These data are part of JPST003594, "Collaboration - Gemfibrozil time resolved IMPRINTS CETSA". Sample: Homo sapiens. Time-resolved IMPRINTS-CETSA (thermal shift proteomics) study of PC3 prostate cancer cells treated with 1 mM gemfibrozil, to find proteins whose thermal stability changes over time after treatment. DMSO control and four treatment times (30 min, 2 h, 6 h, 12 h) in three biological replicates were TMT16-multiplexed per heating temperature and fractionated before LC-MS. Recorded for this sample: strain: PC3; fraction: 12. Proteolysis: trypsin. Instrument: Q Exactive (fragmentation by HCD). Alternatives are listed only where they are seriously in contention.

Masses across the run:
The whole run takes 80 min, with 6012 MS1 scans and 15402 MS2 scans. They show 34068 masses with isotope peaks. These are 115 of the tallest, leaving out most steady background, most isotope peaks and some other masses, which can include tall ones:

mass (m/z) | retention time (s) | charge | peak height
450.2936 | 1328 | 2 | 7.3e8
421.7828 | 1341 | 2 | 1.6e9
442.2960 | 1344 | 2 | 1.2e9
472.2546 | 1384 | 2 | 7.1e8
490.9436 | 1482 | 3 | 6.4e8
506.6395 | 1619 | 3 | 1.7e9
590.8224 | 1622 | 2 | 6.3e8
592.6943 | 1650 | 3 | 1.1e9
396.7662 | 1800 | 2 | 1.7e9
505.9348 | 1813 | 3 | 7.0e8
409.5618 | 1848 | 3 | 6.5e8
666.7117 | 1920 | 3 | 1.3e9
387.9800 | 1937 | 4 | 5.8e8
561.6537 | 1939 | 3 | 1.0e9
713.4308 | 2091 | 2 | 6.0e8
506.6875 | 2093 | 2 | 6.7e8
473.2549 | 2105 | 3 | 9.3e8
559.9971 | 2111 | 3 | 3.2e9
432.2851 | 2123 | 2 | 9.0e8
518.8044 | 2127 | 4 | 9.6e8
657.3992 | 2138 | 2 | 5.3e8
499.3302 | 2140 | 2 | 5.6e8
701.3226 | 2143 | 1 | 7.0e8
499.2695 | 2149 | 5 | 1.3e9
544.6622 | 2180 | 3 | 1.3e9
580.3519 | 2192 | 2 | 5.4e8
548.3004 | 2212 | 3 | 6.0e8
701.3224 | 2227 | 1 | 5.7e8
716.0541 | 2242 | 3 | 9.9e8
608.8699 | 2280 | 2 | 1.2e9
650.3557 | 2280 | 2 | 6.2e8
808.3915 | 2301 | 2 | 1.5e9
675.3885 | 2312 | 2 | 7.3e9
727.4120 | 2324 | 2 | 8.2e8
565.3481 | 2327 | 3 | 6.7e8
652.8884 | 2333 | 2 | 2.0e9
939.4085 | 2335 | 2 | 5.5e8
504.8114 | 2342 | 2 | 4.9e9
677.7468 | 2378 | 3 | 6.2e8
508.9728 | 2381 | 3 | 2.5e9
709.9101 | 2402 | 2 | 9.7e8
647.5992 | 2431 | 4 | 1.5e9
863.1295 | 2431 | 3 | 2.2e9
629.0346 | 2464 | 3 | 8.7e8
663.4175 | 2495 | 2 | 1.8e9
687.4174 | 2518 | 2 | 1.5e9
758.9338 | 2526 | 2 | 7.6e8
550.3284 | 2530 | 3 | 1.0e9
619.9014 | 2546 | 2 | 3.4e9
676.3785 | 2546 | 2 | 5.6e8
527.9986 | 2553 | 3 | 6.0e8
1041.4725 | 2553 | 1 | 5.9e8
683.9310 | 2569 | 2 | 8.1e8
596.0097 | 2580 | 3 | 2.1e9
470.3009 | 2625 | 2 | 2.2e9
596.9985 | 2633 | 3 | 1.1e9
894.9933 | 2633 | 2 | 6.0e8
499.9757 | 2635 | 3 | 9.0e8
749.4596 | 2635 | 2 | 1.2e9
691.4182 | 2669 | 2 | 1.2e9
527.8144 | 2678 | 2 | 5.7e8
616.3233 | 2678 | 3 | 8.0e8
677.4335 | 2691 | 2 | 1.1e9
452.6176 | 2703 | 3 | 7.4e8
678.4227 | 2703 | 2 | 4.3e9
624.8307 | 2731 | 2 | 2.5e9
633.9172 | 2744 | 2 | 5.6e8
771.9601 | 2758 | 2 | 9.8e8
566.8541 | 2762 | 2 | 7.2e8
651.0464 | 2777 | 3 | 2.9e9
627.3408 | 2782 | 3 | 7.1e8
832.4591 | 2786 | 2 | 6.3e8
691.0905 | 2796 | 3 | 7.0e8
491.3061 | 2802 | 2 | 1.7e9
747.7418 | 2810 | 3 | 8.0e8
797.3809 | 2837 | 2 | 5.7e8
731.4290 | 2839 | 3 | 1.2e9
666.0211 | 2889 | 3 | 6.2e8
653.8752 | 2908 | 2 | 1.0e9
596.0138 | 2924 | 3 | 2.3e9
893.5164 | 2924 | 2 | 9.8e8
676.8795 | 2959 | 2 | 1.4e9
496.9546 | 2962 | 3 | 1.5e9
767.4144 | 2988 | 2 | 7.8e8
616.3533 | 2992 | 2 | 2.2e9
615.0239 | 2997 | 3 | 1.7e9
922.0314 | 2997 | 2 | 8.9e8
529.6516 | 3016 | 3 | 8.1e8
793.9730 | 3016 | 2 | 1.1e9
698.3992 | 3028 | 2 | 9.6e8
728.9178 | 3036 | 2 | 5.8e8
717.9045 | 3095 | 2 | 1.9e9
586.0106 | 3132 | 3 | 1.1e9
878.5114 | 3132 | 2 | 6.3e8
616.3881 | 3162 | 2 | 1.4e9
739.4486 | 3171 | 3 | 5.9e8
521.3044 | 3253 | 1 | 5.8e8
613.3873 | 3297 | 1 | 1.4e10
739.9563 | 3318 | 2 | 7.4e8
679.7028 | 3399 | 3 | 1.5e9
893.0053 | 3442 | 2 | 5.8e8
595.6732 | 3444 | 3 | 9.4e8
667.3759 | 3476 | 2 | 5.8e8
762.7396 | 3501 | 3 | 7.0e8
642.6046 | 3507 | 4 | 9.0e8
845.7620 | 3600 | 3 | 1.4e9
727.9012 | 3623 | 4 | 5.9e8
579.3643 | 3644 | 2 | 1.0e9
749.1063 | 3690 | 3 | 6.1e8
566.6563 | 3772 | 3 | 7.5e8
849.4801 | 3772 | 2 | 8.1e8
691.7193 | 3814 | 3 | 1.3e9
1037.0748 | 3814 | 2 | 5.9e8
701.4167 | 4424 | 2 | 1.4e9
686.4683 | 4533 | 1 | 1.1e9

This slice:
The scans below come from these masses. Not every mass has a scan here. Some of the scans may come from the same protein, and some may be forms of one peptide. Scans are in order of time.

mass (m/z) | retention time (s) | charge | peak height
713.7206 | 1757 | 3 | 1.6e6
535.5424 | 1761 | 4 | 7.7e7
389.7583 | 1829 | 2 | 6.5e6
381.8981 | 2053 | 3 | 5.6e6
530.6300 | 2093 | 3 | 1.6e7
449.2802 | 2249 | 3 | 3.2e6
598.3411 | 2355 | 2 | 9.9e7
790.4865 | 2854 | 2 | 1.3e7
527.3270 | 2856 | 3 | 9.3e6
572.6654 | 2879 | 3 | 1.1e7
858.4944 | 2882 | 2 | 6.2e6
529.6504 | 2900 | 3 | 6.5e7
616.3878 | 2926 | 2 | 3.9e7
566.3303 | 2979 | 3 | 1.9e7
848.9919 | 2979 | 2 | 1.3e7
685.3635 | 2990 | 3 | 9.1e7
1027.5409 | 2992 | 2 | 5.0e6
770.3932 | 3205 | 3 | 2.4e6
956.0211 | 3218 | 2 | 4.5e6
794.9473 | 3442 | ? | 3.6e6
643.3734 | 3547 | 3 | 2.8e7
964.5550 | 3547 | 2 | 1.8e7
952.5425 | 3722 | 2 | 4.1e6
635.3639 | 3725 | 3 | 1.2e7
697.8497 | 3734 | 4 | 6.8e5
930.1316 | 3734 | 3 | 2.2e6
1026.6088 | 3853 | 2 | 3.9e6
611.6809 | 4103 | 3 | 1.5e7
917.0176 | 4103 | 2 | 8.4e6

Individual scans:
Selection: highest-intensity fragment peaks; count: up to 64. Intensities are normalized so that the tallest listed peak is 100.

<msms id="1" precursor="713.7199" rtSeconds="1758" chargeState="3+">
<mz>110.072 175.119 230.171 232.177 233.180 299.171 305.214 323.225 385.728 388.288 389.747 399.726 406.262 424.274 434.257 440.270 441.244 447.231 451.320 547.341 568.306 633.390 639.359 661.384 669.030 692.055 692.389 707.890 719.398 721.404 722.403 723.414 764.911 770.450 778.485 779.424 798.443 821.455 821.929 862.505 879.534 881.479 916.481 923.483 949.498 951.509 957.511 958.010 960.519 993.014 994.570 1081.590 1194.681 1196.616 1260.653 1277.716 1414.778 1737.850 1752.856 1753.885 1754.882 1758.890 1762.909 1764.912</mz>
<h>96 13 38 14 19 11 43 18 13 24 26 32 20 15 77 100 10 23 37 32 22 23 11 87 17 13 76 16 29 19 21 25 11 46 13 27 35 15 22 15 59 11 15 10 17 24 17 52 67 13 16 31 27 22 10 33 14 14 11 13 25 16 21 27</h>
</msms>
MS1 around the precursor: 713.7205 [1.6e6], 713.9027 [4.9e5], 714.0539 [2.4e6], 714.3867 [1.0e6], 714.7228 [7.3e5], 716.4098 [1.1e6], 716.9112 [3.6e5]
Fragment matches: immonium H 110.072, cleaved tag 305.214, y4++ 389.747, b4++ 399.726, a1 406.262, b1 434.257, y5++ 440.270, y1 451.320, b2 547.341, a3 633.390, b3 661.384, precursor-CH4SO+++ 692.389, a4 770.450, y4 778.485, b4 798.443, y5-NH3 862.505, y5 879.534, b5-CH4SO 881.479, y6 994.570, y7 1081.590, y8 1194.681, b8-CH4SO 1196.616, y9-CH4SO 1277.716, y10-CH4SO 1414.778
Suggested sequence: [TMTpro]-ELNHM[Oxidation]LSDTGNRK[TMTpro]
ID confidence: 99%
Protein: Protein S100-A16 (S100A16, Q96FQ6)

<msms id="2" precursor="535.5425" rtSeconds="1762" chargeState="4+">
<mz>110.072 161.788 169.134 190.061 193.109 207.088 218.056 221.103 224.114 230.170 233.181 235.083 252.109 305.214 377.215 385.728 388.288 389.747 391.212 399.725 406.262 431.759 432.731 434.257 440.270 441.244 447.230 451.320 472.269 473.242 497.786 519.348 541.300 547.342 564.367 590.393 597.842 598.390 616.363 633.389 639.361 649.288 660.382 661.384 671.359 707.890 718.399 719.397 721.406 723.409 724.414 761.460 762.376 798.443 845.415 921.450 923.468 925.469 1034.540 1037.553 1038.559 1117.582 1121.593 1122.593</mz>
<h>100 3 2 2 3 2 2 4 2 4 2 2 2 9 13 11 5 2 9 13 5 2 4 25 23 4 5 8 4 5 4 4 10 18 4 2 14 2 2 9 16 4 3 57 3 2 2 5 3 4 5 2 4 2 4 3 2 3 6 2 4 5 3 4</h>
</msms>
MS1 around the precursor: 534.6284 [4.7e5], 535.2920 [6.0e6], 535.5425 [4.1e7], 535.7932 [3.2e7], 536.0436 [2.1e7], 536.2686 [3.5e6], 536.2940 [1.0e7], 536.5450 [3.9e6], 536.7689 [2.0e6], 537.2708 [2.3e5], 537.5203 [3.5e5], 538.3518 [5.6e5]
Same neutral mass as scan 1, in a different charge state and at about the same time. The peaks in common include that scan's b1, b2, b3, b4, b4++, y1, y4++ and y5++.
Fragment matches: immonium H 110.072, internal NH-CO 224.114, internal NH 252.109, cleaved tag 305.214, y4++ 389.747, b4-NH3++ 391.212, b4++ 399.725, a1 406.262, y5-NH3++ 431.759, b1 434.257, y5++ 440.270, y1 451.320, b5++ 473.242, y6++ 497.786, a2 519.348, y7++ 541.300, b2 547.342, y2-NH3 590.393, y8++ 597.842, a3 633.389, y9-CH4SO++ 639.361, b3 661.384, y9++ 671.359, y4-NH3 761.460, b4 798.443
Suggested sequence: [TMTpro]-ELNHM[Oxidation]LSDTGNRK[TMTpro]
ID confidence: 99%
Protein: Protein S100-A16 (S100A16, Q96FQ6)

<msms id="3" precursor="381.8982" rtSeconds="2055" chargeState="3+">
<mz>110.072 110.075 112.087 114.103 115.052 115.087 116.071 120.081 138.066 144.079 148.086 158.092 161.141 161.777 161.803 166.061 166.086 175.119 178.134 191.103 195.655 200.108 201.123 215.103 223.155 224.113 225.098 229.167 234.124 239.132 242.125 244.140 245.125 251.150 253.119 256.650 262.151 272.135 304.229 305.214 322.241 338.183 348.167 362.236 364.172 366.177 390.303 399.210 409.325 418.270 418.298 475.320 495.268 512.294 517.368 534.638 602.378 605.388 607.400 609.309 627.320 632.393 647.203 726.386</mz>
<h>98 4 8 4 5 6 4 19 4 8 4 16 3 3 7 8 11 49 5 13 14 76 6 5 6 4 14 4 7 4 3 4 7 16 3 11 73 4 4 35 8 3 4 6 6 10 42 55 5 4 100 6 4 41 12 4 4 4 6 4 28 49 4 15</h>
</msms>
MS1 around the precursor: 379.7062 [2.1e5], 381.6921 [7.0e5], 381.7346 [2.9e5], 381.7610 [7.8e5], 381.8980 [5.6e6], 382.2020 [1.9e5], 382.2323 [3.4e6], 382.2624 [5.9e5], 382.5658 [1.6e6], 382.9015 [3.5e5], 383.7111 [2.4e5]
Fragment matches: immonium H 110.072, immonium R-NH3 112.087, y1-NH3 158.092, y1 175.119, y3-H2O++ 191.103, y3++ 200.108, internal VD 215.103, internal LH-CO 223.155, internal HS 225.098, y2-H2O 244.140, y2-NH3 245.125, internal LH 251.150, y4++ 256.650, y2 262.151, cleaved tag 305.214, internal LHS 338.183, internal DLH 366.177, a1 390.303, y3 399.210, b1 418.298, y4-NH3 495.268, y4 512.294, b2 517.368, y5-H2O 609.309, y5 627.320, b3 632.393, y6 726.386
Suggested sequence: [TMTpro]-IVDLHSR
ID confidence: 99%
Protein: DNA replication licensing factor MCM6 (MCM6, Q14566)

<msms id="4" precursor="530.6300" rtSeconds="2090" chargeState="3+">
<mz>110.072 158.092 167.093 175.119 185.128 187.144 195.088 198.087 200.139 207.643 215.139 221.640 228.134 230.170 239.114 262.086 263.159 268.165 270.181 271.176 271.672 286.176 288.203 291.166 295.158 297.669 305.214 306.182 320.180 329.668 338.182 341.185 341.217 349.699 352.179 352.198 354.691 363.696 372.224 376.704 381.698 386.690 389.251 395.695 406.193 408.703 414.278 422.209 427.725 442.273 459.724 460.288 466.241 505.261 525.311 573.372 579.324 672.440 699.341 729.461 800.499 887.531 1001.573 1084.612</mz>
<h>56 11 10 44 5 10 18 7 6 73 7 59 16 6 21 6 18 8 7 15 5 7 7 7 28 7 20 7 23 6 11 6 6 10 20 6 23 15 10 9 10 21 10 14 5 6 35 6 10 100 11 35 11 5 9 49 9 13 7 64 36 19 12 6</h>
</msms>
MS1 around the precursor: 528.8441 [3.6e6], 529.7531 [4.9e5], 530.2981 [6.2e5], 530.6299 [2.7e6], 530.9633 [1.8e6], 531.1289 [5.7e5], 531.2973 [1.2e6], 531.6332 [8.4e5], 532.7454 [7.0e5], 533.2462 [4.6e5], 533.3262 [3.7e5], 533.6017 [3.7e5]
Fragment matches: immonium H 110.072, y1-NH3 158.092, y1 175.119, internal LA 185.128, internal TL-CO 187.144, internal TL 215.139, b1++ 221.640, internal AGV 228.134, internal M[Oxidation]N 262.086, internal LAT-H2O 268.165, internal GVL 270.181, y2-NH3 271.176, internal LAT 286.176, y2 288.203, b2++ 295.158, cleaved tag 305.214, internal AGVL 341.217, b3++ 352.179, y3-NH3 372.224, b4-H2O++ 386.690, y3 389.251, b4++ 395.695, a1 414.278, b5-H2O++ 422.209, b1 442.273, b6++ 459.724, y4 460.288, b2-CH4SO 525.311, y5 573.372, y6 672.440, y7 729.461, y8 800.499, y9 887.531, y10 1001.573, y11-CH4SO 1084.612
Suggested sequence: [TMTpro]-HM[Oxidation]NSAGVLATLR
ID confidence: 99%
Protein: 3'(2'),5'-bisphosphate nucleotidase 1 (BPNT1, O95861)

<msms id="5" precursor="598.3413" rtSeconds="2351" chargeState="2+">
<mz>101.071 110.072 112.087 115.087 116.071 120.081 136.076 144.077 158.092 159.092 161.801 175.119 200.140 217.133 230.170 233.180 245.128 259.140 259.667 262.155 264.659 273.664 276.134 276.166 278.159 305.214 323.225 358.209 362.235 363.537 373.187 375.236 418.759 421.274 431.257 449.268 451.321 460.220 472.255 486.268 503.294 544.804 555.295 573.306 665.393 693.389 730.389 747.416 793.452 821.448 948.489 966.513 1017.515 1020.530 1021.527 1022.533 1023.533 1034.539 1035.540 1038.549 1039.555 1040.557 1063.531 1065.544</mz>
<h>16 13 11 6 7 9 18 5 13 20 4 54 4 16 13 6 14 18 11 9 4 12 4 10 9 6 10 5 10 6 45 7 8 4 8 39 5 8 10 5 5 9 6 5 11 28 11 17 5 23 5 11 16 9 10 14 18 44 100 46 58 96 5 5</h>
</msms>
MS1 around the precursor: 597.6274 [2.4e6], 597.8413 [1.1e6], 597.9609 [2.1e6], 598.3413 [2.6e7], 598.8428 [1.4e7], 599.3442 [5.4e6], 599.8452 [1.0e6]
Fragment matches: immonium Q 101.071, immonium R-NH3 112.087, immonium F 120.081, y1-NH3 158.092, y1 175.119, y2-NH3 259.140, y2 276.166, cleaved tag 305.214, y3-NH3 358.209, b1 362.235, internal PFQ 373.187, y3 375.236, a2 421.274, b2-H2O 431.257, b2 449.268, internal SPFQ 460.220, internal PFQV 472.255, y4-NH3 486.268, y4 503.294, internal PFQVT 573.306, a4 665.393, b4 693.389, y6-NH3 730.389, y6 747.416, a5 793.452, b5 821.448
Suggested sequence: [TMTpro]-GSPFQVTR
ID confidence: 99%
Protein: Dipeptidyl peptidase 3 (DPP3, Q9NY33)

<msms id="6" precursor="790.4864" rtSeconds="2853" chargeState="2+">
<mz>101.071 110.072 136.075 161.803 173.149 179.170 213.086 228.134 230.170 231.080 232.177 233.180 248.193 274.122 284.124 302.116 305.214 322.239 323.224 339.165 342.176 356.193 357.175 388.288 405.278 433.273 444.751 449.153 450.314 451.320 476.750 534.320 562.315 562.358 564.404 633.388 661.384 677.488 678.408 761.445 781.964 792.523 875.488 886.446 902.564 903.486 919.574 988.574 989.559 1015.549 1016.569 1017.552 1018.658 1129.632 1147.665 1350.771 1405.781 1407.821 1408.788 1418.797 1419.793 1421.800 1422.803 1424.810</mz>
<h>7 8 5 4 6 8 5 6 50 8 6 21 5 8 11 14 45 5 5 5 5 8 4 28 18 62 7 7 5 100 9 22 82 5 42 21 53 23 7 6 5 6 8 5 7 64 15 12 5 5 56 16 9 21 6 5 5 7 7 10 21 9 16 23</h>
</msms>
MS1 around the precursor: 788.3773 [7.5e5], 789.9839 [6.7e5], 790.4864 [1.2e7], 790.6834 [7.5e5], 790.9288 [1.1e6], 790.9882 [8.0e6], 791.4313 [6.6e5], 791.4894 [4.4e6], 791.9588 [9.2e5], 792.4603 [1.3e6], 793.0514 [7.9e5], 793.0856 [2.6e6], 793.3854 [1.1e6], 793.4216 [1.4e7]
Fragment matches: immonium Q 101.071, internal VQ 228.134, cleaved tag 305.214, internal EVQ-H2O 339.165, internal VQN 342.176, internal QNL 356.193, internal EVQ 357.175, a1 405.278, b1 433.273, y1 451.320, a2 534.320, b2 562.315, y2 564.404, a3 633.388, b3 661.384, y3 677.488, a5 875.488, y5-NH3 902.564, b5 903.486, a6 988.574, b6 1016.569, y6 1018.658
Suggested sequence: [TMTpro]-QEVQNLIK[TMTpro]
ID confidence: 99%
Protein: Dihydropyrimidinase-related protein 3 (DPYSL3, Q14195)

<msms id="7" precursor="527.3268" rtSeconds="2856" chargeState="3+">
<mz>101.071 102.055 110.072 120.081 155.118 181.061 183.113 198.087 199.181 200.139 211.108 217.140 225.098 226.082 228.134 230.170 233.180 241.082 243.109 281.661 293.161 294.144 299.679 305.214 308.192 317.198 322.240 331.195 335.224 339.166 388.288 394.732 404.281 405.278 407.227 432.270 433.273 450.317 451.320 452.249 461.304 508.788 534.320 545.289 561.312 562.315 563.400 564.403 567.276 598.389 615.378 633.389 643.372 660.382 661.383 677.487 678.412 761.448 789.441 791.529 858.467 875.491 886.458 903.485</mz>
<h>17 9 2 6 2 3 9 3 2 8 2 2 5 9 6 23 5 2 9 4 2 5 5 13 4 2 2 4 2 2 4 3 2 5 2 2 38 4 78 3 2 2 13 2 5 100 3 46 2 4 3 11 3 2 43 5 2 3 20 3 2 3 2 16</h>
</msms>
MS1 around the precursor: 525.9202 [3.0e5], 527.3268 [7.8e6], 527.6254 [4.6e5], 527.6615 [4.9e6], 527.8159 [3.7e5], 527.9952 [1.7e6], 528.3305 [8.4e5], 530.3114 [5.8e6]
The same neutral mass as scan 6, at another charge and at about the same time. The peaks in common include that scan's b1, b2, b3, b5, y1, y2 and y3.
Fragment matches: immonium Q 101.071, immonium E 102.055, internal VQ-CO 200.139, internal VQ 228.134, internal QN 243.109, cleaved tag 305.214, a1 405.278, b1 433.273, y1 451.320, a2 534.320, b2-NH3 545.289, b2 562.315, y2 564.403, a3 633.389, b3-H2O 643.372, b3 661.383, y3 677.487, a4 761.448, b4 789.441, y4 791.529, a5 875.491, b5-NH3 886.458, b5 903.485
Suggested sequence: [TMTpro]-QEVQNLIK[TMTpro]
ID confidence: 99%
Protein: Dihydropyrimidinase-related protein 3 (DPYSL3, Q14195)

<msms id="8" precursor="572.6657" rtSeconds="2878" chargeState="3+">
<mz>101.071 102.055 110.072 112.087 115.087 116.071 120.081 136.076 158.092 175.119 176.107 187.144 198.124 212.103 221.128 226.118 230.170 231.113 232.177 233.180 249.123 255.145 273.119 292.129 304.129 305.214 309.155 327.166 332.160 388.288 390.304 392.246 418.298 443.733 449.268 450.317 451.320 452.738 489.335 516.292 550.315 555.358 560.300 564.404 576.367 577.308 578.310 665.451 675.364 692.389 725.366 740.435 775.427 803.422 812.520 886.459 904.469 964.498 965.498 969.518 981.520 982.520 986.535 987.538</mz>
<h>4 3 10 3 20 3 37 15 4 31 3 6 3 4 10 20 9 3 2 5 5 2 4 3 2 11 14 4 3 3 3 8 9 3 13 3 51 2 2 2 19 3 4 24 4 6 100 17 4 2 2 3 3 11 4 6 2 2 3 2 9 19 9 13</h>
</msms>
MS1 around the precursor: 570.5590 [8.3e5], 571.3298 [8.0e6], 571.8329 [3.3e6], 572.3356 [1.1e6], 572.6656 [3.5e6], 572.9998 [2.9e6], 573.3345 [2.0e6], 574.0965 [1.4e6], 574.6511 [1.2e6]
Fragment matches: immonium Q 101.071, immonium E 102.055, immonium F 120.081, internal PQ-CO 198.124, internal TF-CO 221.128, internal PQ 226.118, internal TF-H2O 231.113, internal TF 249.123, cleaved tag 305.214, internal PQT-H2O 309.155, internal PQT 327.166, b1 392.246, b2 449.268, y1 451.320, a3 550.315, b3-H2O 560.300, y2 564.404, b3 578.310, y3 665.451, b4 675.364, a5 775.427, b5 803.422, y4 812.520, b6-H2O 886.459, b6 904.469
Suggested sequence: [TMTpro]-SGEPQTFTLK[TMTpro]
ID confidence: 99%
Protein: Integrin beta-1 (ITGB1, P05556)

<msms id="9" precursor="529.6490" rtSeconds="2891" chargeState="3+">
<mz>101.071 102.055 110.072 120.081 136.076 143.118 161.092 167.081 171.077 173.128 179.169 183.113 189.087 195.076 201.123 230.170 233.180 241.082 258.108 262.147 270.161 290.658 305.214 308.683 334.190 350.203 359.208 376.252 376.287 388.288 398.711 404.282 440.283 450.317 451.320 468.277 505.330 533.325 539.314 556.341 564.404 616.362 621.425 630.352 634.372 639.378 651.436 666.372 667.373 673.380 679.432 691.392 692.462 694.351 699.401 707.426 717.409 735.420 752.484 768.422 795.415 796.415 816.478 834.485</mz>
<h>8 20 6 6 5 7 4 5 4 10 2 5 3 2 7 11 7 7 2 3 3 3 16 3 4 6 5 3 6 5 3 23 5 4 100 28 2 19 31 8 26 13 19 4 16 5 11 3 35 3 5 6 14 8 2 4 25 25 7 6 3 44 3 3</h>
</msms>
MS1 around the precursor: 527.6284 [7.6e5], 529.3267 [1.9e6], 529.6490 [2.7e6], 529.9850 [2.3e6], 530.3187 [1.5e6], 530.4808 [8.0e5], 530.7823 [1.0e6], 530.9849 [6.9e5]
Fragment matches: immonium Q 101.071, immonium E 102.055, immonium Y 136.076, internal QE 258.108, cleaved tag 305.214, a1 440.283, y1 451.320, b1 468.277, b2 539.314, y2 564.404, y3 621.425, a3 639.378, b3 667.373, y4 692.462, a4 768.422, b4 796.415
Suggested sequence: [TMTpro]-YAQEVAGLK[TMTpro]
ID confidence: 99%
Protein: CAP-Gly domain-containing linker protein 2 (CLIP2, Q9UDT6)

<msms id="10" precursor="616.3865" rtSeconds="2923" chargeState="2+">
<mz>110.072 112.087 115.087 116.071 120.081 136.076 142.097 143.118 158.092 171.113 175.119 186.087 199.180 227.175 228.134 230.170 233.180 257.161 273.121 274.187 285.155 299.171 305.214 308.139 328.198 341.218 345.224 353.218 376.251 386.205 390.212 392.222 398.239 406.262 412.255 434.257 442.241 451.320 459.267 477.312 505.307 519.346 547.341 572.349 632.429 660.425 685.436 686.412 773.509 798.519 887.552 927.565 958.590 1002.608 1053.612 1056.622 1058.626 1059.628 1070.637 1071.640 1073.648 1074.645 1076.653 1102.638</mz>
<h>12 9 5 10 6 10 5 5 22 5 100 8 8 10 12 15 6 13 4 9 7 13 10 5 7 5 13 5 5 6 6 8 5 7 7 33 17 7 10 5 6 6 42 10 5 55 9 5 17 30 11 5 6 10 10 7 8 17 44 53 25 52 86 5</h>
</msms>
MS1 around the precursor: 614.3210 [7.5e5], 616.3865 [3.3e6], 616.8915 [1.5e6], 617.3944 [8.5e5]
Fragment matches: immonium R-NH3 112.087, internal AV-CO 143.118, y1-NH3 158.092, internal AV 171.113, y1 175.119, internal NA 186.087, internal II-CO 199.180, internal II 227.175, internal IN 228.134, y2-NH3 257.161, y2 274.187, internal NAV 285.155, internal INA 299.171, cleaved tag 305.214, y3-NH3 328.198, internal IIN 341.218, y3 345.224, internal INAV 398.239, a1 406.262, internal IINA 412.255, b1 434.257, y4-NH3 442.241, y4 459.267, a2 519.346, b2 547.341, y5 572.349, a3 632.429, b3 660.425, y6 685.436, b4 773.509, y7 798.519, b5 887.552, b6 958.590
Suggested sequence: [TMTpro]-EIIINAVR
ID confidence: 99%
Protein: Ribonucleoside-diphosphate reductase subunit M2 (RRM2, P31350)

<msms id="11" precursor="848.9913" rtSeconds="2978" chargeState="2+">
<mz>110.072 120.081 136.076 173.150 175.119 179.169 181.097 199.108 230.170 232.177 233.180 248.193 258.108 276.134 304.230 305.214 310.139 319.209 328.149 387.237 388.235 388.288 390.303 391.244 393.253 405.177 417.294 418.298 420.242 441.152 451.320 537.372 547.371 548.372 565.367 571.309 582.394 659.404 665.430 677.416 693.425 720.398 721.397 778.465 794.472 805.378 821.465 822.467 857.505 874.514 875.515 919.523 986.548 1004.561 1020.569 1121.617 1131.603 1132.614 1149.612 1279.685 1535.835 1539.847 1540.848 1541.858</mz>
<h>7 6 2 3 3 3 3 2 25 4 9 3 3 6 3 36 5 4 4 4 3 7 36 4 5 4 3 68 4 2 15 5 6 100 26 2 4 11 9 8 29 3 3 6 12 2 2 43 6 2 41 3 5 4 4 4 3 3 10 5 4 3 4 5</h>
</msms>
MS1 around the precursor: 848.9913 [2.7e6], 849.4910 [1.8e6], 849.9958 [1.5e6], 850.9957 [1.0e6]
Fragment matches: immonium F 120.081, internal PT-H2O 181.097, internal PT 199.108, internal QE 258.108, internal FQ 276.134, cleaved tag 305.214, internal EPT-H2O 310.139, internal EPT 328.149, a1 390.303, internal FQE 405.177, b1 418.298, y1 451.320, a2 537.372, y2 548.372, b2 565.367, y3-H2O 659.404, a3 665.430, y3 677.416, b3 693.425, y4 778.465, a4 794.472, b4 822.467, y5-H2O 857.505, y5 875.515, b5 919.523, y6-H2O 986.548, y6 1004.561, b6 1020.569, a7 1121.617, b7-H2O 1131.603, y7 1132.614, b7 1149.612, y8 1279.685
Suggested sequence: [TMTpro]-IFQEPTEPK[TMTpro]
ID confidence: 99%
Protein: Ribonucleoside-diphosphate reductase subunit M2 (RRM2, P31350)

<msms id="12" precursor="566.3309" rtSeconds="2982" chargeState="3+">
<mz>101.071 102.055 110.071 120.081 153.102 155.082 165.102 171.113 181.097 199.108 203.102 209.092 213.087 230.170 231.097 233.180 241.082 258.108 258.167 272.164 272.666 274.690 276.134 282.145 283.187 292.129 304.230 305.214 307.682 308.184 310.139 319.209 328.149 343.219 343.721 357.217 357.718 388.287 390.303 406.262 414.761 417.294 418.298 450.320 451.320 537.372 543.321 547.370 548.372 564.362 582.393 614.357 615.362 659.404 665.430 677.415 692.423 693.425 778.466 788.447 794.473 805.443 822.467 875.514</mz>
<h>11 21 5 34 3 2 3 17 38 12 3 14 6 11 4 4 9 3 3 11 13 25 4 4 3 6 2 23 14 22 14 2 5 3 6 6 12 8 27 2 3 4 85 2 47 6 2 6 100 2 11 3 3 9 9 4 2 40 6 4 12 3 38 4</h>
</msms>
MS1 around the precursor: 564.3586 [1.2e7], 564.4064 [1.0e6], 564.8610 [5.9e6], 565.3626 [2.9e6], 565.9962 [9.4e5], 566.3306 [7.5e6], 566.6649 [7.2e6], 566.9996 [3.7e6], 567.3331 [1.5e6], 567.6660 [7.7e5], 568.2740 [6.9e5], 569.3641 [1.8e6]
Same neutral mass as scan 11, at another charge and at about the same time. The peaks in common include that scan's b1, b3, b4, y1, y2, y3, y4 and y5.
Fragment matches: immonium Q 101.071, immonium E 102.055, immonium F 120.081, internal PT-CO 171.113, internal PT-H2O 181.097, internal PT 199.108, internal TE-CO 203.102, internal TE-H2O 213.087, internal TE 231.097, internal QE 258.108, y2++ 274.690, internal FQ 276.134, cleaved tag 305.214, internal EPT-H2O 310.139, internal EPT 328.149, a1 390.303, b1 418.298, y1 451.320, a2 537.372, y2 548.372, y3-H2O 659.404, a3 665.430, y3 677.415, b3 693.425, y4 778.466, a4 794.473, b4-NH3 805.443, b4 822.467, y5 875.514
Suggested sequence: [TMTpro]-IFQEPTEPK[TMTpro]
ID confidence: 99%
Protein: Ribonucleoside-diphosphate reductase subunit M2 (RRM2, P31350)

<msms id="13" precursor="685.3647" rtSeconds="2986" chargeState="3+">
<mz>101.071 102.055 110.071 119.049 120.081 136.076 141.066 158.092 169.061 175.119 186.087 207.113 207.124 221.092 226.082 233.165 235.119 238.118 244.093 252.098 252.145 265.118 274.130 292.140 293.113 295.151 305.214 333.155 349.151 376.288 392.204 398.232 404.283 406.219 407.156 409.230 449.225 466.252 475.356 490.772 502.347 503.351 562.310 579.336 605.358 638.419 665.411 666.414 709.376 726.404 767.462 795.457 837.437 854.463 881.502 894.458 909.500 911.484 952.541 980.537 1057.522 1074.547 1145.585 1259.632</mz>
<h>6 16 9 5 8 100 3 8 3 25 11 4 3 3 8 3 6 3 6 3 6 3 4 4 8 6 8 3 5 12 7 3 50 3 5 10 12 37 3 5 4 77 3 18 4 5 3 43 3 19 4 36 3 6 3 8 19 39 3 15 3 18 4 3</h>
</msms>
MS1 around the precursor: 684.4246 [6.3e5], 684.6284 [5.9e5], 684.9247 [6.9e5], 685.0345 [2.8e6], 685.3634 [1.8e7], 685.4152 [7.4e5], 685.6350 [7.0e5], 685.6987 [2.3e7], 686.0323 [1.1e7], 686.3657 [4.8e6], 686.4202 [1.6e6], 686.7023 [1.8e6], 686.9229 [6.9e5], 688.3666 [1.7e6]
Fragment matches: immonium Q 101.071, immonium E 102.055, immonium H 110.071, immonium F 120.081, immonium Y 136.076, y1-NH3 158.092, y1 175.119, internal NA 186.087, internal PH-CO 207.124, internal YG 221.092, internal EN-H2O 226.082, internal PH 235.119, internal EN 244.093, internal YE-CO 265.118, internal GPH 292.140, internal YE 293.113, y2-NH3 295.151, cleaved tag 305.214, internal GQF 333.155, internal NAY 349.151, a1 376.288, y3-NH3 392.204, b1 404.283, internal YEN 407.156, y3 409.230, y4-NH3 449.225, y4 466.252, a2 475.356, b2 503.351, y5-NH3 562.310, y5 579.336, a3 638.419, b3 666.414, y6-NH3 709.376, y6 726.404, a4 767.462, b4 795.457, y7-NH3 837.437, y7 854.463, a5 881.502, y8-NH3 894.458, b5 909.500, y8 911.484, a6 952.541, b6 980.537, y9-NH3 1057.522, y9 1074.547, y10 1145.585, y11 1259.632
Suggested sequence: [TMTpro]-VVYENAYGQFIGPHR
ID confidence: 99%
Protein: Thioredoxin reductase 1, cytoplasmic (TXNRD1, Q16881)

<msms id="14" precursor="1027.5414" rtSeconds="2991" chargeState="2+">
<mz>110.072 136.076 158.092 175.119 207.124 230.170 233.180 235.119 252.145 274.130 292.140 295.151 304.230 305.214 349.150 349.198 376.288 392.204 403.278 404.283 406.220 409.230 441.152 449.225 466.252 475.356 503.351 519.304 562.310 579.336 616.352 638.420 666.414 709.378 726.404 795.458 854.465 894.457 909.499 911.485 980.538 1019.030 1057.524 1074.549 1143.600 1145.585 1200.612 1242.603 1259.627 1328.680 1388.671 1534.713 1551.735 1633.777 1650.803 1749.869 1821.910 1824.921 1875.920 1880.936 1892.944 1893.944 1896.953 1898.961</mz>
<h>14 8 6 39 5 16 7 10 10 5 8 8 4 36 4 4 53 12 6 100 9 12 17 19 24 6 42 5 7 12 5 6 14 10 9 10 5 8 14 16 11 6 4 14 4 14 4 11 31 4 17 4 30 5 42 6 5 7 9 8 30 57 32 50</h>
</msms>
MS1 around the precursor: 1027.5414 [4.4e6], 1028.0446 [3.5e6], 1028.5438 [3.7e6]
Same neutral mass as scan 13, at another charge and at about the same time. The peaks in common include scan 13's y4, y5, y6, y7, y8, y9, y10 and y11.
Fragment matches: immonium H 110.072, immonium Y 136.076, y1-NH3 158.092, y1 175.119, internal PH-CO 207.124, internal PH 235.119, internal GPH 292.140, y2-NH3 295.151, cleaved tag 305.214, internal NAY 349.150, a1 376.288, y3-NH3 392.204, b1 404.283, y3 409.230, y4-NH3 449.225, y4 466.252, a2 475.356, b2 503.351, y5-NH3 562.310, y5 579.336, a3 638.420, b3 666.414, y6-NH3 709.378, y6 726.404, b4 795.458, y7 854.465, y8-NH3 894.457, b5 909.499, y8 911.485, b6 980.538, precursor-NH3++ 1019.030, y9-NH3 1057.524, y9 1074.549, b7 1143.600, y10 1145.585, b8 1200.612, y11-NH3 1242.603, y11 1259.627, b9 1328.680, y12 1388.671, y13-NH3 1534.713, y13 1551.735, y14-NH3 1633.777, y14 1650.803
Suggested sequence: [TMTpro]-VVYENAYGQFIGPHR
ID confidence: 99%
Protein: Thioredoxin reductase 1, cytoplasmic (TXNRD1, Q16881)

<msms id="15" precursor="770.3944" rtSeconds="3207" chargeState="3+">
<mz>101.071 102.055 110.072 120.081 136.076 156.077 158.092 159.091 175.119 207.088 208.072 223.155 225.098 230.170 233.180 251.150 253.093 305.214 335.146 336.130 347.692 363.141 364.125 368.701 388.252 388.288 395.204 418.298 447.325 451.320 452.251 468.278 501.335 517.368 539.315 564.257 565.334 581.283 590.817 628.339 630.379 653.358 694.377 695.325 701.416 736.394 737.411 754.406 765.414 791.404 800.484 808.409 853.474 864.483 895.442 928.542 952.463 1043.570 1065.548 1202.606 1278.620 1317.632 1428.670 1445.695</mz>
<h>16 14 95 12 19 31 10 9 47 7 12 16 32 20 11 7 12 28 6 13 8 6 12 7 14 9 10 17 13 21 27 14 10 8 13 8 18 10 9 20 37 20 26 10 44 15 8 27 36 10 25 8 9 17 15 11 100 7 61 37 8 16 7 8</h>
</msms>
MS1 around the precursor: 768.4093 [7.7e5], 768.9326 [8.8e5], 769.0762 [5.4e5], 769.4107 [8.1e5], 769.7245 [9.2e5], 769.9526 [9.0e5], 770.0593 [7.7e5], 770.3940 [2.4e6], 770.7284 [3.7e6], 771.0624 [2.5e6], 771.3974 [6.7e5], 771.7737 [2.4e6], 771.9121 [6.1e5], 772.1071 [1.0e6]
Fragment matches: immonium Q 101.071, immonium E 102.055, immonium H 110.072, immonium Y 136.076, y1-NH3 158.092, immonium W 159.091, y1 175.119, internal HI-CO 223.155, internal N[Deamidated]H-CO 225.098, internal HI 251.150, internal N[Deamidated]H 253.093, cleaved tag 305.214, y3 395.204, b1 452.251, b2-CH4SO 501.335, y4-NH3 564.257, b2 565.334, y4 581.283, b3-CH4SO 630.379, b3 694.377, y5 695.325, b4-CH4SO 701.416, b4 765.414, b5-CH4SO 800.484, y6 808.409, b5 864.483, y7 895.442, b6-CH4SO 928.542, y8 952.463, b7-CH4SO 1043.570, y9 1065.548, y10 1202.606, y11 1317.632, y12-NH3 1428.670, y12 1445.695
Suggested sequence: [TMTpro]-M[Oxidation]IEAVQN[Deamidated]HIGSLNWGYR
ID confidence: 99%
Protein: Thioredoxin reductase 1, cytoplasmic (TXNRD1, Q16881)

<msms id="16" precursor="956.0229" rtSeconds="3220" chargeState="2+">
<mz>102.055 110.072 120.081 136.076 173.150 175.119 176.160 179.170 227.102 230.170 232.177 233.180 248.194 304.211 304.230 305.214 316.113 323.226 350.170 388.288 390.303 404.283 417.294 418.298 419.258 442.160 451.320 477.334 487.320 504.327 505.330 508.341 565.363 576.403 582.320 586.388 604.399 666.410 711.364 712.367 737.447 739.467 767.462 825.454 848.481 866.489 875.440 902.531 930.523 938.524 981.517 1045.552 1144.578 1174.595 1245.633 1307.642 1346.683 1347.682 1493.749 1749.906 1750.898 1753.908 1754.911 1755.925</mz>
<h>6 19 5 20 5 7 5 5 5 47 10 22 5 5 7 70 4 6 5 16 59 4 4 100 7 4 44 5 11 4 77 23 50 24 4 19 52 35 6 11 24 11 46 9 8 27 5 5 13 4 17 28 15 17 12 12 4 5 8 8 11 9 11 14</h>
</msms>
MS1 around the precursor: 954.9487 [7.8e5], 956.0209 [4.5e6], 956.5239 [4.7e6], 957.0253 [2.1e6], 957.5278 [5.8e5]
Fragment matches: no assignments
Suggested sequence: unknown

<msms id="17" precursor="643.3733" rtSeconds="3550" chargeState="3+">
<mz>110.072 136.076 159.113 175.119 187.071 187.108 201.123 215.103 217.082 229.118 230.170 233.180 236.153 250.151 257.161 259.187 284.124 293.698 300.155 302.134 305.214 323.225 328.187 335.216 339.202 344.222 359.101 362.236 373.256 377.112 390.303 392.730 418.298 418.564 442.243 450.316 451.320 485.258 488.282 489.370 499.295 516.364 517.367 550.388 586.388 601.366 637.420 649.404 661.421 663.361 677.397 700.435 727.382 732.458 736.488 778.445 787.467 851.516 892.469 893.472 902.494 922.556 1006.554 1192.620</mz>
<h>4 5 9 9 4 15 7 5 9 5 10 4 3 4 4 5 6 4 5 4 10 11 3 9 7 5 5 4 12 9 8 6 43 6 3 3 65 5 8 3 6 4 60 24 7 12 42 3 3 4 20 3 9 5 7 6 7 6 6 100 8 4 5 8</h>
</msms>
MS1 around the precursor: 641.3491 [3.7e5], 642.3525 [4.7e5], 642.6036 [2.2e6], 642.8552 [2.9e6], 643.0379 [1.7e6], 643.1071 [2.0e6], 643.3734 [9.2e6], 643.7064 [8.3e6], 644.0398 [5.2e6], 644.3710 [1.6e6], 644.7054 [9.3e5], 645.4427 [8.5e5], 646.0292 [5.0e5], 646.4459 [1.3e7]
Fragment matches: internal VS-CO 159.113, internal AD 187.071, internal VS 187.108, internal DI-CO 201.123, internal DV 215.103, internal TD 217.082, internal DI 229.118, internal DVS-H2O 284.124, internal DIA 300.155, internal DVS 302.134, cleaved tag 305.214, internal C[Carbamidomethyl]TD-H2O 359.101, internal C[Carbamidomethyl]TD 377.112, a1 390.303, b1 418.298, y1 451.320, a2 489.370, b2 517.367, y2 550.388, y3 637.420, a3 649.404, b3 677.397, y4 736.488, b4 778.445, y5 851.516, b5 893.472, y6 922.556, b6 1006.554, b8 1192.620
Suggested sequence: [TMTpro]-LVC[Carbamidomethyl]TDIADVSVK[TMTpro]
ID confidence: 99%
Protein: mRNA cap guanine-N(7) methyltransferase (RNMT, O43148)

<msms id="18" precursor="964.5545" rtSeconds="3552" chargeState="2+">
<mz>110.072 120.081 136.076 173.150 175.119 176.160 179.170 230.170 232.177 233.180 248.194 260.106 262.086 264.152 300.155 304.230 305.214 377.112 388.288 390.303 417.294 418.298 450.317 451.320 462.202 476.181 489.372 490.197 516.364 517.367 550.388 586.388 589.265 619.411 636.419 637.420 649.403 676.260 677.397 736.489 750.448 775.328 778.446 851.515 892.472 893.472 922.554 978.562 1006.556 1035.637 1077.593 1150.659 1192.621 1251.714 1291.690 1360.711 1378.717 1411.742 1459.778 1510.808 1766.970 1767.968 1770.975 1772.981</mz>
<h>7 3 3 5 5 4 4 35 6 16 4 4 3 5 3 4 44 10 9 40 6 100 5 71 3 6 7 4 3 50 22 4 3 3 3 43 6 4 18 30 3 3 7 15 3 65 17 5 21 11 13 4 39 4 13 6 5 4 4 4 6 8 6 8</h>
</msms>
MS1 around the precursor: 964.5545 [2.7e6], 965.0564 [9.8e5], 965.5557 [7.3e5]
Same neutral mass as scan 17, in a different charge state and at about the same time. Recurring here: that scan's b6, b8, y1, y2, y3, y4, y5 and y6.
Fragment matches: internal VC[Carbamidomethyl] 260.106, internal C[Carbamidomethyl]T 262.086, internal DIA 300.155, cleaved tag 305.214, internal C[Carbamidomethyl]TD 377.112, a1 390.303, b1 418.298, y1 451.320, internal VC[Carbamidomethyl]TD 476.181, a2 489.372, internal C[Carbamidomethyl]TDI 490.197, b2 517.367, y2 550.388, y3-H2O 619.411, y3 637.420, a3 649.403, b3 677.397, y4 736.489, a4 750.448, b4 778.446, y5 851.515, b5 893.472, y6 922.554, a6 978.562, b6 1006.556, y7 1035.637, b7 1077.593, y8 1150.659, b8 1192.621, y9 1251.714, b9 1291.690, b10-H2O 1360.711, b10 1378.717, y10 1411.742, b11-H2O 1459.778, y11 1510.808
Suggested sequence: [TMTpro]-LVC[Carbamidomethyl]TDIADVSVK[TMTpro]
ID confidence: 99%
Protein: mRNA cap guanine-N(7) methyltransferase (RNMT, O43148)

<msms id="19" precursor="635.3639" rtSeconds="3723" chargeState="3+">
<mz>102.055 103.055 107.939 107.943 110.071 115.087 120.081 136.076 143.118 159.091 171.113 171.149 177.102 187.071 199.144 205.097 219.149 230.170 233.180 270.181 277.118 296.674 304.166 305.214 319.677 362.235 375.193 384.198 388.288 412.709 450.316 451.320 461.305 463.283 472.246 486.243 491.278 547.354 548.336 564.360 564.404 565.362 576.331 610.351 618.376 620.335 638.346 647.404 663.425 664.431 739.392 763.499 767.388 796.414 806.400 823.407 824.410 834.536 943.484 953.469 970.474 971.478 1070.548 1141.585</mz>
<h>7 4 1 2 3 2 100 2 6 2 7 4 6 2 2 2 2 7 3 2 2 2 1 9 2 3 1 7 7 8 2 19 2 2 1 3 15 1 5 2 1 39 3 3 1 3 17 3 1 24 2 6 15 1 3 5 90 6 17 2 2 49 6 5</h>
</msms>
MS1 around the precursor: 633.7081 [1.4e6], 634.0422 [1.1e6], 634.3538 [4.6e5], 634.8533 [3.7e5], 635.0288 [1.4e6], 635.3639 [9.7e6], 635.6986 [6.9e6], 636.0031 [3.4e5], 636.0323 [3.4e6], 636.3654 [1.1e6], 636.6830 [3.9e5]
Fragment matches: immonium E 102.055, immonium F 120.081, internal VA-CO 143.118, internal VA 171.113, internal VV-CO 171.149, internal GF-CO 177.102, internal EG 187.071, internal VV 199.144, internal GF 205.097, internal VAV 270.181, internal EF 277.118, internal GFV 304.166, cleaved tag 305.214, b1 362.235, y1 451.320, a2 463.283, b2 491.278, y2-H2O 547.354, y2-NH3 548.336, y2 565.362, a3 610.351, b3-H2O 620.335, b3 638.346, y3-NH3 647.404, y3 664.431, a4 739.392, y4 763.499, b4 767.388, a5 796.414, b5-H2O 806.400, b5 824.410, y5 834.536, a6 943.484, b6-H2O 953.469, b6 971.478, b7 1070.548, b8 1141.585
Suggested sequence: [TMTpro]-GEFEGFVAVVNK[TMTpro]
ID confidence: 99%
Protein: Dipeptidyl peptidase 3 (DPP3, Q9NY33)

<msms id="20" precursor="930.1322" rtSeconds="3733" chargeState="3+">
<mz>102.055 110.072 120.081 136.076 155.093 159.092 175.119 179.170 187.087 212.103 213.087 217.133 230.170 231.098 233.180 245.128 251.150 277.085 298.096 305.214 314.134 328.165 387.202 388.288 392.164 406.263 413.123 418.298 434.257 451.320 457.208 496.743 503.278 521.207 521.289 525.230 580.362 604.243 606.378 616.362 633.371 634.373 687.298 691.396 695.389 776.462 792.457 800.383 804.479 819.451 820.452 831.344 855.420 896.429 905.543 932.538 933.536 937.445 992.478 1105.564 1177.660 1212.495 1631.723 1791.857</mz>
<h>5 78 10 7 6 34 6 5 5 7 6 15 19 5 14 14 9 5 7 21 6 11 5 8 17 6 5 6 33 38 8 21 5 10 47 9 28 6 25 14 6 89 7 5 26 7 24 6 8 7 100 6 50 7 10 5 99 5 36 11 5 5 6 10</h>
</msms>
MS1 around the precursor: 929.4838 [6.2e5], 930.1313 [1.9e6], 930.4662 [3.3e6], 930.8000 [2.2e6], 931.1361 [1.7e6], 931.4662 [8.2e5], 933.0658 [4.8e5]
Fragment matches: immonium E 102.055, immonium H 110.072, immonium F 120.081, immonium W 159.092, internal ET-H2O 213.087, internal PF-CO 217.133, internal ET 231.098, internal PF 245.128, internal LH 251.150, internal M[Oxidation]E 277.085, internal HC[Carbamidomethyl] 298.096, cleaved tag 305.214, internal SIW 387.202, internal PFM[Oxidation] 392.164, a1 406.263, internal HC[Carbamidomethyl]D 413.123, b1 434.257, y1 451.320, y5++ 496.743, b2-H2O 503.278, internal PFM[Oxidation]E 521.207, b2 521.289, y2 580.362, a3 606.378, b3-H2O 616.362, b3 634.373, y3 695.389, a4 792.457, b4 820.452, y4 855.420, a5 905.543, b5 933.536, y5 992.478, y6 1105.564, b7 1177.660, y12-CH4SO 1791.857
Suggested sequence: [TMTpro]-ESIWLPFM[Oxidation]ETELHC[Carbamidomethyl]DEK[TMTpro]
ID confidence: 99%
Protein: Serine hydrolase RBBP9 (RBBP9, O75884)

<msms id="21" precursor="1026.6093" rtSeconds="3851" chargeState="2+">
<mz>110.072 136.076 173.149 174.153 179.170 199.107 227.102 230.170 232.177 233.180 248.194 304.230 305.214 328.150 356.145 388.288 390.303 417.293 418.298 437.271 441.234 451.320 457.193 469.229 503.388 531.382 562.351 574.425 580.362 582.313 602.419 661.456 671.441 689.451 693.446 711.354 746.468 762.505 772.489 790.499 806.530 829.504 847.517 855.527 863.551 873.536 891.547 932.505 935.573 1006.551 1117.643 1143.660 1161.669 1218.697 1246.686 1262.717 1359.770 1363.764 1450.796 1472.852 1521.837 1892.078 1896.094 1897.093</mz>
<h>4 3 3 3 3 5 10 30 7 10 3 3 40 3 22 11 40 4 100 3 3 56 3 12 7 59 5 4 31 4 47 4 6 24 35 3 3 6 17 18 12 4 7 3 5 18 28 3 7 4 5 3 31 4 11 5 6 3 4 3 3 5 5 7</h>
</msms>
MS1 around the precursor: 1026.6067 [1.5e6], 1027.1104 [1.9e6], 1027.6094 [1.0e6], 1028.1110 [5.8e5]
Fragment matches: internal TP 199.107, internal PE 227.102, cleaved tag 305.214, internal TPE 328.150, internal PEE 356.145, a1 390.303, b1 418.298, y1 451.320, internal TPEE 457.193, internal PEEI 469.229, a2 503.388, b2 531.382, y2-H2O 562.351, a3 574.425, y2 580.362, internal PEEIL 582.313, b3 602.419, a4 661.456, b4-H2O 671.441, b4 689.451, y3 693.446, internal PEEILE 711.354, a5 762.505, b5-H2O 772.489, b5 790.499, y4 806.530, a6 863.551, b6-H2O 873.536, b6 891.547, y5 935.573, b8 1117.643, y7-H2O 1143.660, y7 1161.669, a9 1218.697, b9 1246.686, y8 1262.717, b10 1359.770, y9 1363.764, y10 1450.796, b11 1472.852, y11 1521.837
Suggested sequence: [TMTpro]-LLASTTPEEILEK[TMTpro]
ID confidence: 99%
Protein: UPF0235 protein C15orf40 (C15orf40, Q8WUR7)

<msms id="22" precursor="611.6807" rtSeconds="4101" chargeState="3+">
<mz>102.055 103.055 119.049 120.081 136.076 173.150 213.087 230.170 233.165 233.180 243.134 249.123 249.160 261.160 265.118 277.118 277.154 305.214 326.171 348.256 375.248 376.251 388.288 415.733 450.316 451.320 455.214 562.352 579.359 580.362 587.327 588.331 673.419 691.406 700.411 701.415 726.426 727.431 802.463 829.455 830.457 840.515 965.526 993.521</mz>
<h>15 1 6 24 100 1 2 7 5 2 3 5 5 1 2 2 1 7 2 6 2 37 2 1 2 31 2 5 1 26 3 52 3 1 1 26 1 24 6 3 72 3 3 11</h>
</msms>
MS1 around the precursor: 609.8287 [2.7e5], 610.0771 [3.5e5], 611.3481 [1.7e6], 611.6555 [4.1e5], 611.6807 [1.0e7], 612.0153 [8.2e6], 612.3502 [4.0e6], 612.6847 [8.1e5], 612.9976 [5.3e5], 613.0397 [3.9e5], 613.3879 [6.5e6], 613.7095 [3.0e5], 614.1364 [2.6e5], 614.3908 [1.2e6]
Fragment matches: immonium E 102.055, immonium F 120.081, immonium Y 136.076, internal PD 213.087, internal LF-CO 233.165, internal LE 243.134, internal FE-CO 249.123, internal YL-CO 249.160, internal LF 261.160, internal FE 277.118, internal YL 277.154, cleaved tag 305.214, internal PDL 326.171, a1 348.256, b1 376.251, y1 451.320, internal PDLE 455.214, y2-H2O 562.352, y2 580.362, b3 588.331, a4 673.419, b4 701.415, y3 727.431, a5 802.463, b5 830.457, y4 840.515, a6 965.526, b6 993.521
Suggested sequence: [TMTpro]-APDLEYLFEK[TMTpro]
ID confidence: 99%
Protein: Succinate dehydrogenase assembly factor 2, mitochondrial (SDHAF2, Q9NX18)

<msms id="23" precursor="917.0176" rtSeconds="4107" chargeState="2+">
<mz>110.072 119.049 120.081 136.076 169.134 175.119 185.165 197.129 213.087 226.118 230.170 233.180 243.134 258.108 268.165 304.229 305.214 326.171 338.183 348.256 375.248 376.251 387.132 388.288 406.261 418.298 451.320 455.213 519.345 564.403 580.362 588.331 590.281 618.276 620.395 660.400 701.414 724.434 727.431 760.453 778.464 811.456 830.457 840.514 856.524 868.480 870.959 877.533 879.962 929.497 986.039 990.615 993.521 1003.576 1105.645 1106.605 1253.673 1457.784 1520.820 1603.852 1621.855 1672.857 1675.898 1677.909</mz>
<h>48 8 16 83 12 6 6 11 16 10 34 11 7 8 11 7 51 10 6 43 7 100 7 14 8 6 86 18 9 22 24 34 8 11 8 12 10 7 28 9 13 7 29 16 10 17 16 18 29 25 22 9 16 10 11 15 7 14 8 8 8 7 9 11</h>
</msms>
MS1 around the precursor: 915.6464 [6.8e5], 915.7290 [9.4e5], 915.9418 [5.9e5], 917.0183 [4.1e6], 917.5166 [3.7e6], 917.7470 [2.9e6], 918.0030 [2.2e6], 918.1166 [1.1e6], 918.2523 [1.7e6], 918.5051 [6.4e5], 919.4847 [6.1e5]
The same neutral mass as scan 22, at another charge and at about the same time. Recurring here: that scan's b3, b4, b5, b6, y1, y2, y3 and y4.
Fragment matches: immonium F 120.081, immonium Y 136.076, internal PD 213.087, internal LE 243.134, cleaved tag 305.214, internal PDL 326.171, a1 348.256, b1 376.251, y1 451.320, internal PDLE 455.213, y2 580.362, b3 588.331, internal PDLEY 618.276, b4 701.414, y3 727.431, b5 830.457, y4 840.514, b6 993.521, y5 1003.576, b7 1106.605, b8 1253.673, y9 1457.784
Suggested sequence: [TMTpro]-APDLEYLFEK[TMTpro]
ID confidence: 99%
Protein: Succinate dehydrogenase assembly factor 2, mitochondrial (SDHAF2, Q9NX18)

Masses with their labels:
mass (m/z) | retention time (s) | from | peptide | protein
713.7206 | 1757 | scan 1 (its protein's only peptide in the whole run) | [TMTpro]-ELNHM[Oxidation]LSDTGNRK[TMTpro] | S100A16 (rests on one peptide)
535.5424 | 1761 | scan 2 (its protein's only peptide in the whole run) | [TMTpro]-ELNHM[Oxidation]LSDTGNRK[TMTpro] | S100A16 (rests on one peptide)
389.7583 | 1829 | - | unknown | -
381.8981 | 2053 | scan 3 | [TMTpro]-IVDLHSR | MCM6
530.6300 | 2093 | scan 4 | [TMTpro]-HM[Oxidation]NSAGVLATLR | BPNT1
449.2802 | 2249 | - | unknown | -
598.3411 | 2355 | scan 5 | [TMTpro]-GSPFQVTR | DPP3
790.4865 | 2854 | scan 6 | [TMTpro]-QEVQNLIK[TMTpro] | DPYSL3
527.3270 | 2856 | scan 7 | [TMTpro]-QEVQNLIK[TMTpro] | DPYSL3
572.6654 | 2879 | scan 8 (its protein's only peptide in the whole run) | [TMTpro]-SGEPQTFTLK[TMTpro] | ITGB1 (rests on one peptide)
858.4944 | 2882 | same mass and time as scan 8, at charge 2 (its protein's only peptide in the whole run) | [TMTpro]-SGEPQTFTLK[TMTpro] | ITGB1 (rests on one peptide)
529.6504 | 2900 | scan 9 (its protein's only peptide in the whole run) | [TMTpro]-YAQEVAGLK[TMTpro] | CLIP2 (rests on one peptide)
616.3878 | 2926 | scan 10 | [TMTpro]-EIIINAVR | RRM2
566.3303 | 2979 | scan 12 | [TMTpro]-IFQEPTEPK[TMTpro] | RRM2
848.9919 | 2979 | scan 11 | [TMTpro]-IFQEPTEPK[TMTpro] | RRM2
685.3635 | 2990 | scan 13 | [TMTpro]-VVYENAYGQFIGPHR | TXNRD1
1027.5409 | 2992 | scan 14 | [TMTpro]-VVYENAYGQFIGPHR | TXNRD1
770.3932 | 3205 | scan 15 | [TMTpro]-M[Oxidation]IEAVQN[Deamidated]HIGSLNWGYR | TXNRD1
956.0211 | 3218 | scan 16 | unknown | -
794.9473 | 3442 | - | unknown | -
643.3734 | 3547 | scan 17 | [TMTpro]-LVC[Carbamidomethyl]TDIADVSVK[TMTpro] | RNMT
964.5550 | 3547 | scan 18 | [TMTpro]-LVC[Carbamidomethyl]TDIADVSVK[TMTpro] | RNMT
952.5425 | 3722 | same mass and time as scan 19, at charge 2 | [TMTpro]-GEFEGFVAVVNK[TMTpro] | DPP3
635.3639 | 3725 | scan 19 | [TMTpro]-GEFEGFVAVVNK[TMTpro] | DPP3
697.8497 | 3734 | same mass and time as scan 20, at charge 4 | [TMTpro]-ESIWLPFM[Oxidation]ETELHC[Carbamidomethyl]DEK[TMTpro] | RBBP9
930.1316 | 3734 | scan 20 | [TMTpro]-ESIWLPFM[Oxidation]ETELHC[Carbamidomethyl]DEK[TMTpro] | RBBP9
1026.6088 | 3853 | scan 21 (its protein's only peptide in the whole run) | [TMTpro]-LLASTTPEEILEK[TMTpro] | C15orf40 (rests on one peptide)
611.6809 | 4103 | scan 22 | [TMTpro]-APDLEYLFEK[TMTpro] | SDHAF2
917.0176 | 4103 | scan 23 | [TMTpro]-APDLEYLFEK[TMTpro] | SDHAF2

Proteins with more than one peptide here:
- Scans 5 and 19: 2 peptides of Dipeptidyl peptidase 3 (DPP3, Q9NY33). These scans cover residues 241-248 and 326-337 of its 737 residues.
- Scans 10, 11 and 12: 2 peptides of Ribonucleoside-diphosphate reductase subunit M2 (RRM2, P31350). These scans cover residues 51-59 and 291-298 of its 389 residues.
- Scans 13, 14 and 15: 2 peptides of Thioredoxin reductase 1, cytoplasmic (TXNRD1, Q16881). These scans cover residues 251-267 and 275-289 of its 649 residues.